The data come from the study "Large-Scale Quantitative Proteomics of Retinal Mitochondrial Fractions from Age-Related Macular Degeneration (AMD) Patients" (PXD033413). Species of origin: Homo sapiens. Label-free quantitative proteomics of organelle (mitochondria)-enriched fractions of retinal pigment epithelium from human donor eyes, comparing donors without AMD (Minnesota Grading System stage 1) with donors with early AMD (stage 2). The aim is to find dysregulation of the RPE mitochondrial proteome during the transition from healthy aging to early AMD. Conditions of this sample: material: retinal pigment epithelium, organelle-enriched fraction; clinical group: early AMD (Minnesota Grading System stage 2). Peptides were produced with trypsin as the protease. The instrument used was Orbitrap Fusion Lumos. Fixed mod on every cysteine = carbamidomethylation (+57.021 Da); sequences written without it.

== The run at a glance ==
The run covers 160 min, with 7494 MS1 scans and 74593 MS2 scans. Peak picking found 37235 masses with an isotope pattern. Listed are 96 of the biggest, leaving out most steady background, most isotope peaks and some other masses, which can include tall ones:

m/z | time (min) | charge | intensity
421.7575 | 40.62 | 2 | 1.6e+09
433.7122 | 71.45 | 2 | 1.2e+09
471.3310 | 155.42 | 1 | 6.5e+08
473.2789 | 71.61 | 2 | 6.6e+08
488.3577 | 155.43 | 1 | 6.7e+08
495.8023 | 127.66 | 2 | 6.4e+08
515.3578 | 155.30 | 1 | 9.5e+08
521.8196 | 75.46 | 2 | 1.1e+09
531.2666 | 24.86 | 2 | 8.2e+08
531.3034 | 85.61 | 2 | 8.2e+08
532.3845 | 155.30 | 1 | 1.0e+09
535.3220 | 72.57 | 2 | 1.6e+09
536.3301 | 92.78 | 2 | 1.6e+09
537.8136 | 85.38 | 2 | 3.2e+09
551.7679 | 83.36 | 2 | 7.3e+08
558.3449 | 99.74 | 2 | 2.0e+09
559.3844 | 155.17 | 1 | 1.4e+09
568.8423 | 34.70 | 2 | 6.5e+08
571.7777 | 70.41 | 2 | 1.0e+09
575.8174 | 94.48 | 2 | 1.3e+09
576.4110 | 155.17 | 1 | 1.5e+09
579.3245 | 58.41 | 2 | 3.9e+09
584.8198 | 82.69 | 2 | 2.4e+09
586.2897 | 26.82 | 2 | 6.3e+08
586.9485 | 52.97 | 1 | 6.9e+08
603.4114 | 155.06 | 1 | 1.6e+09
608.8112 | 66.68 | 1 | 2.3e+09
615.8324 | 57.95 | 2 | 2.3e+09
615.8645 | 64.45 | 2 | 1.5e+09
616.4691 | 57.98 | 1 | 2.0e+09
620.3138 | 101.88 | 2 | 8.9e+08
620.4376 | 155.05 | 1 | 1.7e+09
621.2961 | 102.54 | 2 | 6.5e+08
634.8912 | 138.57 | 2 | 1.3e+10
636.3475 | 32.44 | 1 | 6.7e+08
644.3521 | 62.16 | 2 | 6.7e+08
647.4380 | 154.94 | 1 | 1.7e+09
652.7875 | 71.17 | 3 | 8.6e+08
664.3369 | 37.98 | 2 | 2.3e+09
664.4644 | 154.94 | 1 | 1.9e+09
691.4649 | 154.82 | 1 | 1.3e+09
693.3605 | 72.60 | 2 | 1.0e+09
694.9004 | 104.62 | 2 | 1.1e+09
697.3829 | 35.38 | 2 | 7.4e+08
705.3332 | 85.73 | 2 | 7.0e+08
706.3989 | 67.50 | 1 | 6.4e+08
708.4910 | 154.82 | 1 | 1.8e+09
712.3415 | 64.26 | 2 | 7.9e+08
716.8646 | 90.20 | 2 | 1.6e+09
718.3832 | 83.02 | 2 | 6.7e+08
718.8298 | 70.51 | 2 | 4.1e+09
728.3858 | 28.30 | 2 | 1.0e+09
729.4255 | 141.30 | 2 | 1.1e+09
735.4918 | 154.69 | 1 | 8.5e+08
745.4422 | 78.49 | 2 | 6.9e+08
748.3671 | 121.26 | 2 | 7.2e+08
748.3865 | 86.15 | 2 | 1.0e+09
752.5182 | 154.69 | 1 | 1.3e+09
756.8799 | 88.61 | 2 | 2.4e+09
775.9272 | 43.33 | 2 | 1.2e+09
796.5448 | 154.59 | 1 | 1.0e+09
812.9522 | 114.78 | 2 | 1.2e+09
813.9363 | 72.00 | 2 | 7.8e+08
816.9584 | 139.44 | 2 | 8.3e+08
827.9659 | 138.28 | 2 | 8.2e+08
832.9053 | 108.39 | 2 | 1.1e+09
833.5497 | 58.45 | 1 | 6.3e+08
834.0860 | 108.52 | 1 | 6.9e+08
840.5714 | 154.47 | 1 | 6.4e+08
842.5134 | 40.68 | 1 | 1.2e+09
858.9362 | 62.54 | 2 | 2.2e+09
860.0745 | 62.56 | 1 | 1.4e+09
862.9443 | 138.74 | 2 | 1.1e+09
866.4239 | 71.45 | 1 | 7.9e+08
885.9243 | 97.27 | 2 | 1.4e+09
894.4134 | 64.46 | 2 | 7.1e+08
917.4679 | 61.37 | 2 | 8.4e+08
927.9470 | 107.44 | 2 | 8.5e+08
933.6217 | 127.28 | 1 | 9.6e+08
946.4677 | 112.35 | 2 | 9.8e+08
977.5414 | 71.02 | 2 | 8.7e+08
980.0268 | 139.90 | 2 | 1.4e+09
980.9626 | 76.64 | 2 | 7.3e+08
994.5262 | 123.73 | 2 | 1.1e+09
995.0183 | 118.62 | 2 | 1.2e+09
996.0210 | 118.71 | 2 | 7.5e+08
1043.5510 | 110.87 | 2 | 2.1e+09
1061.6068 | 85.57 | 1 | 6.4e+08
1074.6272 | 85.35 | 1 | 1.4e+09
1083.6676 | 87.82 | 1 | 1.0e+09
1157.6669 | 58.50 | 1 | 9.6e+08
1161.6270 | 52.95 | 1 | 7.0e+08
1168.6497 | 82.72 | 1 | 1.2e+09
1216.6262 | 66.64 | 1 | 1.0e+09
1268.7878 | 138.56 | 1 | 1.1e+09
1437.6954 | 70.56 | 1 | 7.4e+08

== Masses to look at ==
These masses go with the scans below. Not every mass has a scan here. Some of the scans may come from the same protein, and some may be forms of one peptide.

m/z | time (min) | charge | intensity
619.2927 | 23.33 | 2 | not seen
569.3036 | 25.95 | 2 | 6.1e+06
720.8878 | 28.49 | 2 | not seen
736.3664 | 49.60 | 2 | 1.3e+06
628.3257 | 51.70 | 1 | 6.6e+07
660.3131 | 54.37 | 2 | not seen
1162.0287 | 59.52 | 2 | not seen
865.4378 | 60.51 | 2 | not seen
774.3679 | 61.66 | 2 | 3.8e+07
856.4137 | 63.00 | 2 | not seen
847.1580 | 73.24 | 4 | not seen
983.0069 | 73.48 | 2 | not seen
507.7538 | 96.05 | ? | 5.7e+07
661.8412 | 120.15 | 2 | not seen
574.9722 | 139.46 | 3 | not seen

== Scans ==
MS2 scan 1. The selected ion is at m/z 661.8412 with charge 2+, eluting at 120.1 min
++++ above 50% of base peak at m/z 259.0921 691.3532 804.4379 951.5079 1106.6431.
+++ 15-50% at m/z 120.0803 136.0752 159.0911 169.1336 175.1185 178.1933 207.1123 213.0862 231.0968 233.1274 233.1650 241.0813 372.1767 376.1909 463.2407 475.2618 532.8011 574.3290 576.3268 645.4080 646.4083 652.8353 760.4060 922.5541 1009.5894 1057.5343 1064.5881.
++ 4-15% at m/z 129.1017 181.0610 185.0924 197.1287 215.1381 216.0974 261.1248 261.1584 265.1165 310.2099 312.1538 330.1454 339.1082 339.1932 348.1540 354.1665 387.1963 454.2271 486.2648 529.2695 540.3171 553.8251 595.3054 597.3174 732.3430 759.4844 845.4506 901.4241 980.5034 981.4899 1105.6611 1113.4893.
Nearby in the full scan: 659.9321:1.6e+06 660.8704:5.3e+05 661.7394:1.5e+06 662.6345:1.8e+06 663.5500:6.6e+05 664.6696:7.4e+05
Fragment matches: 175.12 y_1 +R; 463.24 y_3 +CK; 576.33 y_4 +L; 691.35 y_5 +D; 804.44 y_6 +L; 951.51 y_7 +F; 1064.59 y_8 +L; 532.80 y_8^2+; 597.32 y_9^2+ +E; 259.09 b_2 +EE; 372.18 b_3 +L; 241.08 b_2-18; 354.17 b_3-18; 231.10 a_2; 652.84 precursor-18^2+; 120.08 imm(F)
Sequence: EELFLDLCKR (high)
Source protein: Ras-related protein Rab-21 (RAB21, Q9UL25)

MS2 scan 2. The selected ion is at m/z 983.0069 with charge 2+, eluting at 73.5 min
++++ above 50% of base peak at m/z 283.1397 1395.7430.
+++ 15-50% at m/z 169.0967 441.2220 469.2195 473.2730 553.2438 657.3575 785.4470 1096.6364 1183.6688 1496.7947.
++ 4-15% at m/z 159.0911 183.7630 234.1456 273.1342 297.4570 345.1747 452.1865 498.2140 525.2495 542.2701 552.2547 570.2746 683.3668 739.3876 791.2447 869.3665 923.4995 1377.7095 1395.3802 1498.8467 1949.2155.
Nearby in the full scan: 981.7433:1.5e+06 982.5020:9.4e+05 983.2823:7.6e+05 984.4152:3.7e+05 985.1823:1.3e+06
Fragment matches: 234.15 y_2 +SK; 473.27 y_5 +PAA; 657.36 y_7 +PS; 785.45 y_8 +K; 1096.64 y_11 +PTI; 1183.67 y_12 +S; 1395.74 y_14 +PD; 1496.79 y_15 +T; 169.10 b_2 +PA; 283.14 b_3 +N; 469.22 b_4 +W; 570.27 b_5 +T; 869.37 b_8 +PDS; 452.19 b_4-17; 552.25 b_5-18; 553.24 b_5-17; 441.22 a_4; 542.27 a_5; 159.09 imm(W)
Sequence: PANWTPDSPTIKPSPAASK (high)
Source protein: Thioredoxin-dependent peroxide reductase, mitochondrial (PRDX3, P30048)

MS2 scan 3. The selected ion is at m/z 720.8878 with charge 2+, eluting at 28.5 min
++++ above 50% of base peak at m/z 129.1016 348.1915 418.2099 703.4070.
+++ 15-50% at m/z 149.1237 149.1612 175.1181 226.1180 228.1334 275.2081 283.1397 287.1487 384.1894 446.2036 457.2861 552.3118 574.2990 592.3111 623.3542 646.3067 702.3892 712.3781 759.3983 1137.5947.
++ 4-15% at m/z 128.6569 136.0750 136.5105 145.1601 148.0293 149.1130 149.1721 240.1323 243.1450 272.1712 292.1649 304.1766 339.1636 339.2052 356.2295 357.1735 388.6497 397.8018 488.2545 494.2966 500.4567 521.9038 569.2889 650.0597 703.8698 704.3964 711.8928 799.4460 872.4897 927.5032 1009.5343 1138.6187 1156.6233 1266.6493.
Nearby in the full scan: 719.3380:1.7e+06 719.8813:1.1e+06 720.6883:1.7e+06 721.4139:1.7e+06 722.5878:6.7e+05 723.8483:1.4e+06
Fragment matches: 175.12 y_1 +R; 488.25 y_4 +SPE; 646.31 y_6 +GT; 759.40 y_7 +L; 872.49 y_8 +L; 1009.53 y_9 +H; 304.18 b_2 +FR; 569.29 b_4 +QH; 1137.59 b_10; 1266.65 b_11 +E; 384.19 y_3-17; 287.15 b_2-17; 711.89 precursor-18^2+; 712.38 precursor-17^2+
Sequence: FRQHLLGTSPER (high)
Source protein: Protein THEM6 (THEM6, Q8WUY1)

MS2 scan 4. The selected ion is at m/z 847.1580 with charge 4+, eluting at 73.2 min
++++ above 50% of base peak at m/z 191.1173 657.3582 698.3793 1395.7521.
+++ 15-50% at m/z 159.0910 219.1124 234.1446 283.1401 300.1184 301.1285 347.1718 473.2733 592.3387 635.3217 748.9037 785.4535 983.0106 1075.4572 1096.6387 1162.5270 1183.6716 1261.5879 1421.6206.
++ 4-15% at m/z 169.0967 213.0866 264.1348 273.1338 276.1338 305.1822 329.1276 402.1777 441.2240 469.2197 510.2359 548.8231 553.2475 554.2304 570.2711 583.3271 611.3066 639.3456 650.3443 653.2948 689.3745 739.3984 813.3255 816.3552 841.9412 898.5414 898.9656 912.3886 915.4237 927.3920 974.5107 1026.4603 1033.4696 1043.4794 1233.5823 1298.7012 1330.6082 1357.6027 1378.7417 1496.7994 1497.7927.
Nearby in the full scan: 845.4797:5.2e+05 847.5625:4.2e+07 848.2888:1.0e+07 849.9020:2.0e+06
Against scan 2, this peptide measures about 1420.60 Da heavier. Shared peaks include that scan's y_2, y_5, y_7, y_8, y_11, y_12, y_14 and y_15.
Fragment matches: 234.14 y_2 +SK; 305.18 y_3 +A; 473.27 y_5 +PA; 657.36 y_7 +PS; 785.45 y_8 +K; 898.54 y_9 +I; 1096.64 y_11 +PT; 548.82 y_11^2+; 1183.67 y_12 +S; 592.34 y_12^2+; 1298.70 y_13 +D; 1395.75 y_14 +P; 698.38 y_14^2+; 1496.80 y_15 +T; 748.90 y_15^2+; 841.94 y_16^2+ +W; 898.97 y_17^2+ +N; 983.01 y_19^2+ +PA; 219.11 b_2 +AF; 347.17 b_3 +Q; 510.24 b_4 +Y; 1033.47 b_9; 1162.53 b_10 +E; 1261.59 b_11 +V; 1421.62 b_12 +C; 639.35 y_7-18; 689.37 y_14-18^2+; 191.12 a_2; 169.10 internal PA; 213.09 internal PD; 273.13 internal NW-28; 276.13 internal FQ; 283.14 internal PAN; 300.12 internal PDS; 301.13 internal NW; 329.13 internal CPA; 402.18 internal NWT; 469.22 internal PANW; 570.27 internal PANWT; 611.31 internal PDSPTI; 159.09 imm(W); 1497.79 y_15 isotope
Sequence: AFQYVETHGEVCPANWTPDSPTIKPSPAASK (high)
Source protein: Thioredoxin-dependent peroxide reductase, mitochondrial (PRDX3, P30048)

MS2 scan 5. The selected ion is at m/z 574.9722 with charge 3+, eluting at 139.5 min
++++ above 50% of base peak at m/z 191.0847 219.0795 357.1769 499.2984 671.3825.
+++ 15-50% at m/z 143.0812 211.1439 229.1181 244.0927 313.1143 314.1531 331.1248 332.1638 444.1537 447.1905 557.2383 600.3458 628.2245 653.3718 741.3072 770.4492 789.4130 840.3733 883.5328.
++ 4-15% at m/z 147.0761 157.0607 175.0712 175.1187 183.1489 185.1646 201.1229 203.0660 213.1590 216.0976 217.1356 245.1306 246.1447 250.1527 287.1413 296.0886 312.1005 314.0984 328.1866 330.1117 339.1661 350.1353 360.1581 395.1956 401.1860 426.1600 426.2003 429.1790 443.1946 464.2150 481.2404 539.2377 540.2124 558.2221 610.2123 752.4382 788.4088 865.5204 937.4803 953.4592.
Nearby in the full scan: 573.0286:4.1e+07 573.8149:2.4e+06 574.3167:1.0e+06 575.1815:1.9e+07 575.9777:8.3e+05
Fragment matches: 175.12 y_1 +R; 499.30 y_4 +PLN; 250.15 y_4^2+; 600.35 y_5 +T; 671.38 y_6 +A; 770.45 y_7 +V; 883.53 y_8 +L; 203.07 b_2 +SD; 350.14 b_3 +F; 628.22 b_5 +YD; 741.31 b_6 +I; 840.37 b_7 +V; 953.46 b_8 +L; 653.37 y_6-18; 752.44 y_7-18; 865.52 y_8-18; 610.21 b_5-18; 175.07 a_2; 328.19 internal DIV
Sequence: SDFYDIVLVATPLNR (high)
Source protein: Prenylcysteine oxidase 1 (PCYOX1, Q9UHG3)

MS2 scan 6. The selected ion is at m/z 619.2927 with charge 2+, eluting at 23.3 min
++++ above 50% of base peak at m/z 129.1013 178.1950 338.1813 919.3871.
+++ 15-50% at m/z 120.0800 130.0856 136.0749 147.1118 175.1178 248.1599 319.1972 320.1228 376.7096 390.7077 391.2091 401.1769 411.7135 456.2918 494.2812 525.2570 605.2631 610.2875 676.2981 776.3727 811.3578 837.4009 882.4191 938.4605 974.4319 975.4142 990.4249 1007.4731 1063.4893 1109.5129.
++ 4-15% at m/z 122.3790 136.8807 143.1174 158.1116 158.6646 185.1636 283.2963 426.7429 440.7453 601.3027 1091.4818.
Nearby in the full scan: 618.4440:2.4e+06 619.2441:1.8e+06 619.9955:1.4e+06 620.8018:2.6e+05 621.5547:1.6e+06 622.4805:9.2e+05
Fragment matches: 147.11 y_1 +K; 248.16 y_2 +T; 319.20 y_3 +A; 837.40 y_8; 401.18 b_3 +RED; 605.26 b_5 +FG; 676.30 b_6 +A; 919.39 b_8 +QD; 990.42 b_9 +A; 1091.48 b_10 +T; 129.10 y_1-18; 130.09 y_1-17; 610.29 precursor-18^2+; 320.12 internal DFG; 120.08 imm(F)
Sequence: REDFGAQDATK (high)
Source protein: GPI ethanolamine phosphate transferase 1 (PIGN, O95427)

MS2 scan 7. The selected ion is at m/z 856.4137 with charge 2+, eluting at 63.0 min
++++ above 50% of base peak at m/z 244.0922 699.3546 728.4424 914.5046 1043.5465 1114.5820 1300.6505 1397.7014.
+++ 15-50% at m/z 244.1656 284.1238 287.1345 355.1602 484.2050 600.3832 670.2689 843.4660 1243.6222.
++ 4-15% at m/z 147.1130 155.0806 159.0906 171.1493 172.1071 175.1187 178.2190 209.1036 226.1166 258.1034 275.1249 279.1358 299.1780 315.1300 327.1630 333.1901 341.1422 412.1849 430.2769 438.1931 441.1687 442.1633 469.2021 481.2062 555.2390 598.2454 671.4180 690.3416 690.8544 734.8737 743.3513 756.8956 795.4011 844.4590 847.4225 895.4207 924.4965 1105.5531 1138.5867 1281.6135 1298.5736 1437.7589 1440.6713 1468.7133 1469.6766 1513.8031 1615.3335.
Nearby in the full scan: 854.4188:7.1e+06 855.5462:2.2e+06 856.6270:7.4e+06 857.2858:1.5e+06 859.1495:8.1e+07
Fragment matches: 430.28 y_3 +QLR(me); 600.38 y_5 +GL; 671.42 y_6 +A; 728.44 y_7 +G; 843.47 y_8 +D; 914.50 y_9 +A; 1043.55 y_10 +E; 1114.58 y_11 +A; 1243.62 y_12 +E; 1300.65 y_13 +G; 1397.70 y_14 +P; 699.35 y_14^2+; 734.87 y_15^2+ +A; 244.09 b_3 +AGD; 315.13 b_4 +A; 412.18 b_5 +P; 469.20 b_6 +G; 598.25 b_7 +E; 172.11 y_1-17; 690.34 y_14-18^2+; 287.13 a_4; 155.08 internal PG; 226.12 internal APG; 284.12 internal DAP; 355.16 internal APGE; 484.21 internal PGEAE; 555.24 internal PGEAEA
Sequence: AGDAPGEAEADGAGLQLR(me) (medium)
Source protein: Monocarboxylate transporter 3 (SLC16A8, O95907), if the peptide is right

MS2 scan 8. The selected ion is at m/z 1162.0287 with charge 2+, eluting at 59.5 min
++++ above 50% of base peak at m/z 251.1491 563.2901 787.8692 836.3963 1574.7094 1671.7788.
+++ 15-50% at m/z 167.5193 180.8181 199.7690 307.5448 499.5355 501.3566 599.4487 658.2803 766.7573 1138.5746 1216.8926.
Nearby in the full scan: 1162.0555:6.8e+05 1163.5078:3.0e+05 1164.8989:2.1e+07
Fragment matches: 1574.71 y_14; 787.87 y_14^2+; 1671.78 b_16; 836.40 b_16^2+
Sequence: SLFCGSPPPEAASEKLESCEK (low)
Source protein: Chloride channel protein 2 (CLCN2, P51788), if the peptide is right

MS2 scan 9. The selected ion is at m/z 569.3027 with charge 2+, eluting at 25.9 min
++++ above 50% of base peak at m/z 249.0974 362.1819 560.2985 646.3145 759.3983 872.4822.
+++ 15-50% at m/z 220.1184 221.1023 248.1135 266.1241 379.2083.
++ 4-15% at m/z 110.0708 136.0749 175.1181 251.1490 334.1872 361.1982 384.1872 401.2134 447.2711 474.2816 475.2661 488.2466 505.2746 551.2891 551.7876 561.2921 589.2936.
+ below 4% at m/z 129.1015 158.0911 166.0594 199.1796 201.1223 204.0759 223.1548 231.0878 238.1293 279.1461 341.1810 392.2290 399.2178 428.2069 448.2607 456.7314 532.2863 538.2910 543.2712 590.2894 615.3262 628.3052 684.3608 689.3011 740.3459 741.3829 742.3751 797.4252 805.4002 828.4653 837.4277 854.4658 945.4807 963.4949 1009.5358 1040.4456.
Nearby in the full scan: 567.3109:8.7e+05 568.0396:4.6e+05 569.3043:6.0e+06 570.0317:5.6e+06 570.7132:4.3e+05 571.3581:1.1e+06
Relative to scan 3, this peptide measures about 303.17 Da lighter. The peaks in common include scan 3's y_1, y_4, y_6, y_7, y_8 and y_9. Shifted by that mass: that scan's b_4 to 266.12 (b_2 here), b_11 to 963.49 (b_9 here).
Fragment matches: 175.12 y_1 +R; 401.21 y_3 +PE; 488.25 y_4 +S; 589.29 y_5 +T; 646.31 y_6 +G; 759.40 y_7 +L; 872.48 y_8 +L; 1009.54 y_9 +H; 505.27 y_9^2+; 266.12 b_2 +QH; 379.21 b_3 +L; 963.49 b_9; 158.09 y_1-17; 384.19 y_3-17; 628.31 y_6-18; 741.38 y_7-18; 742.38 y_7-17; 854.47 y_8-18; 248.11 b_2-18; 249.10 b_2-17; 361.20 b_3-18; 362.18 b_3-17; 474.28 b_4-18; 475.27 b_4-17; 532.29 b_5-17; 945.48 b_9-18; 238.13 a_2; 560.30 precursor-18^2+; 223.15 internal HL-28; 251.15 internal HL; 110.07 imm(H)
Sequence: QHLLGTSPER (high)
Source protein: Protein THEM6 (THEM6, Q8WUY1)

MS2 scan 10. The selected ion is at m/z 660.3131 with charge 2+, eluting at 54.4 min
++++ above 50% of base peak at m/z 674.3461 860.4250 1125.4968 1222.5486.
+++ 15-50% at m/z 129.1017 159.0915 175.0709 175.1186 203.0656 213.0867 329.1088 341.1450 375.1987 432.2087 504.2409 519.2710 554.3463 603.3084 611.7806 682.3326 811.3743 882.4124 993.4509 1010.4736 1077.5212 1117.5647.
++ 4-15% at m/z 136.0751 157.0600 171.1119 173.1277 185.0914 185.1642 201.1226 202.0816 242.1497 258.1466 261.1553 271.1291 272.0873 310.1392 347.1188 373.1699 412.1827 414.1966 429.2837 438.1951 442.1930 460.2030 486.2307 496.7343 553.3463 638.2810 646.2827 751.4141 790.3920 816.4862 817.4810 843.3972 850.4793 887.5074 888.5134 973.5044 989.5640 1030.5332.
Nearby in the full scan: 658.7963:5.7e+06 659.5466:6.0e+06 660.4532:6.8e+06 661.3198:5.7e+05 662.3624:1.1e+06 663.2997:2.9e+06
Fragment matches: 261.16 y_2 +NK; 375.20 y_4 +GG; 504.24 y_5 +E; 603.31 y_6 +V; 674.35 y_7 +A; 860.43 y_8 +W; 973.50 y_9 +L; 1030.53 y_10 +G; 1117.56 y_11 +S; 203.07 b_2 +SD; 347.12 b_4 +SG; 460.20 b_5 +L; 646.28 b_6 +W; 129.10 y_1-18; 486.23 y_5-18; 843.40 y_8-17; 272.09 b_3-18; 329.11 b_4-18; 442.19 b_5-18; 175.07 a_2; 432.21 a_5; 171.11 internal GL; 258.15 internal SGL; 373.17 internal DSGL; 159.09 imm(W)
Sequence: SDSGLWAVEGGNK (high)
Source protein: Prenylcysteine oxidase 1 (PCYOX1, Q9UHG3)

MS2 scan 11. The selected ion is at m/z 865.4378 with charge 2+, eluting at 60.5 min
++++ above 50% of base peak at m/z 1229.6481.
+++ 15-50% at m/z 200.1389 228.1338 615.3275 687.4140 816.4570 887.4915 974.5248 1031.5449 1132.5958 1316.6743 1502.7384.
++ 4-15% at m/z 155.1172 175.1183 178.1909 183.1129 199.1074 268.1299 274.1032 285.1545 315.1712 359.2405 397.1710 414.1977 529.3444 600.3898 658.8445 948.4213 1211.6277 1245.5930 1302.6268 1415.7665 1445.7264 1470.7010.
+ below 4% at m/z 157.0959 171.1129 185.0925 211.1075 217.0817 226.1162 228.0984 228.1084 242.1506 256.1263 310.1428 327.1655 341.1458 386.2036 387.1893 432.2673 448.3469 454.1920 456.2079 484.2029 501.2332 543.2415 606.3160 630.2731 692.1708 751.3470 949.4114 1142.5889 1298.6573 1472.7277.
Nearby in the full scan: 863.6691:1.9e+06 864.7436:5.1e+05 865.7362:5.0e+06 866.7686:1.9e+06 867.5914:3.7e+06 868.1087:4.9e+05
Fragment matches: 175.12 y_1 +R; 359.24 y_3 +AL; 529.34 y_5 +GI; 600.39 y_6 +A; 687.41 y_7 +S; 816.46 y_8 +E; 887.49 y_9 +A; 974.52 y_10 +S; 1031.54 y_11 +G; 1132.60 y_12 +T; 1229.65 y_13 +P; 615.33 y_13^2+; 1316.67 y_14 +S; 658.84 y_14^2+; 1445.73 y_15 +E; 1502.74 y_16 +G; 228.13 b_2 +NL; 285.15 b_3 +G; 414.20 b_4 +E; 501.23 b_5 +S; 1211.63 y_13-18; 606.32 y_13-18^2+; 1298.66 y_14-18; 211.11 b_2-17; 268.13 b_3-17; 397.17 b_4-17; 484.20 b_5-17; 200.14 a_2; 386.20 a_4; 157.10 internal SP-28; 171.11 internal LG; 185.09 internal SP; 199.11 internal PT; 217.08 internal ES; 242.15 internal AGI; 256.13 internal PTG; 274.10 internal GES; 387.19 internal LGES; 543.24 internal PTGSAE
Sequence: NLGESPTGSAESAGIALR (high)
Source protein: Chloride channel protein 2 (CLCN2, P51788)

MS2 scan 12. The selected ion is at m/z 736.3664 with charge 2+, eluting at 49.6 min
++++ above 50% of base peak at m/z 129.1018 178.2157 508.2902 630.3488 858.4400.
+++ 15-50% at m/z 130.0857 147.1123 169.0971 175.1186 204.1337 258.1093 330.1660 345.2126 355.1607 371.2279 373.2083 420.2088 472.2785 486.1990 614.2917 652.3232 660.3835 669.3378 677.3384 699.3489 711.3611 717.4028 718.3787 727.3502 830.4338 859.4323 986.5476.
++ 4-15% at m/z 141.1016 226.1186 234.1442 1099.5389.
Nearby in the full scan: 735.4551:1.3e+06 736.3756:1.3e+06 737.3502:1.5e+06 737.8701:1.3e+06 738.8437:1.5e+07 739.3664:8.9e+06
Fragment matches: 147.11 y_1 +K; 204.13 y_2 +G; 420.21 y_4 +SE; 630.35 y_6 +PL; 858.44 y_8 +PM; 986.55 y_9 +K; 652.32 y_12^2+ +GEM; 169.10 b_2 +PA; 226.12 b_3 +G; 355.16 b_4 +E; 486.20 b_5 +M; 614.29 b_6 +K; 711.36 b_7 +P; 129.10 y_1-18; 130.09 y_1-17; 141.10 a_2; 727.35 precursor-18^2+; 258.11 internal AGE; 330.17 internal LSE
Sequence: PAGEMKPMPLSEGK (high)
Source protein: Bcl-2-like protein 13 (BCL2L13, Q9BXK5)

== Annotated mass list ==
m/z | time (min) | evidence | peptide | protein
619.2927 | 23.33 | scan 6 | REDFGAQDATK | PIGN
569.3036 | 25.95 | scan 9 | QHLLGTSPER | THEM6
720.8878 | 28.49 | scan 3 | FRQHLLGTSPER | THEM6
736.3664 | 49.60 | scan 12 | PAGEMKPMPLSEGK | BCL2L13
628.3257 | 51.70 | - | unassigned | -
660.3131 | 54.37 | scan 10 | SDSGLWAVEGGNK | PCYOX1
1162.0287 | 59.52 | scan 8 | SLFCGSPPPEAASEKLESCEK (uncertain) | CLCN2, if the peptide is right
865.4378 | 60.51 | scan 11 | NLGESPTGSAESAGIALR | CLCN2
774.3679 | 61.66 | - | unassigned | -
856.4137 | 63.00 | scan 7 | AGDAPGEAEADGAGLQLR(me) (uncertain) | SLC16A8, if the peptide is right
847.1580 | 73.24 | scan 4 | AFQYVETHGEVCPANWTPDSPTIKPSPAASK | PRDX3
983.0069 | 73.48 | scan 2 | PANWTPDSPTIKPSPAASK | PRDX3
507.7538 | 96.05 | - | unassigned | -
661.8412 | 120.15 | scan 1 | EELFLDLCKR | RAB21
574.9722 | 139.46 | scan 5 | SDFYDIVLVATPLNR | PCYOX1

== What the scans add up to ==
- Scans 2 and 4: 2 peptides of Thioredoxin-dependent peroxide reductase, mitochondrial (PRDX3, P30048). These scans cover residues 218-248 of its 256 residues.
- Scans 3 and 9: 2 peptides of Protein THEM6 (THEM6, Q8WUY1). These scans cover residues 151-162 of its 208 residues.
- Scans 5 and 10: 2 peptides of Prenylcysteine oxidase 1 (PCYOX1, Q9UHG3). These scans cover residues 243-255 and 305-319 of its 505 residues.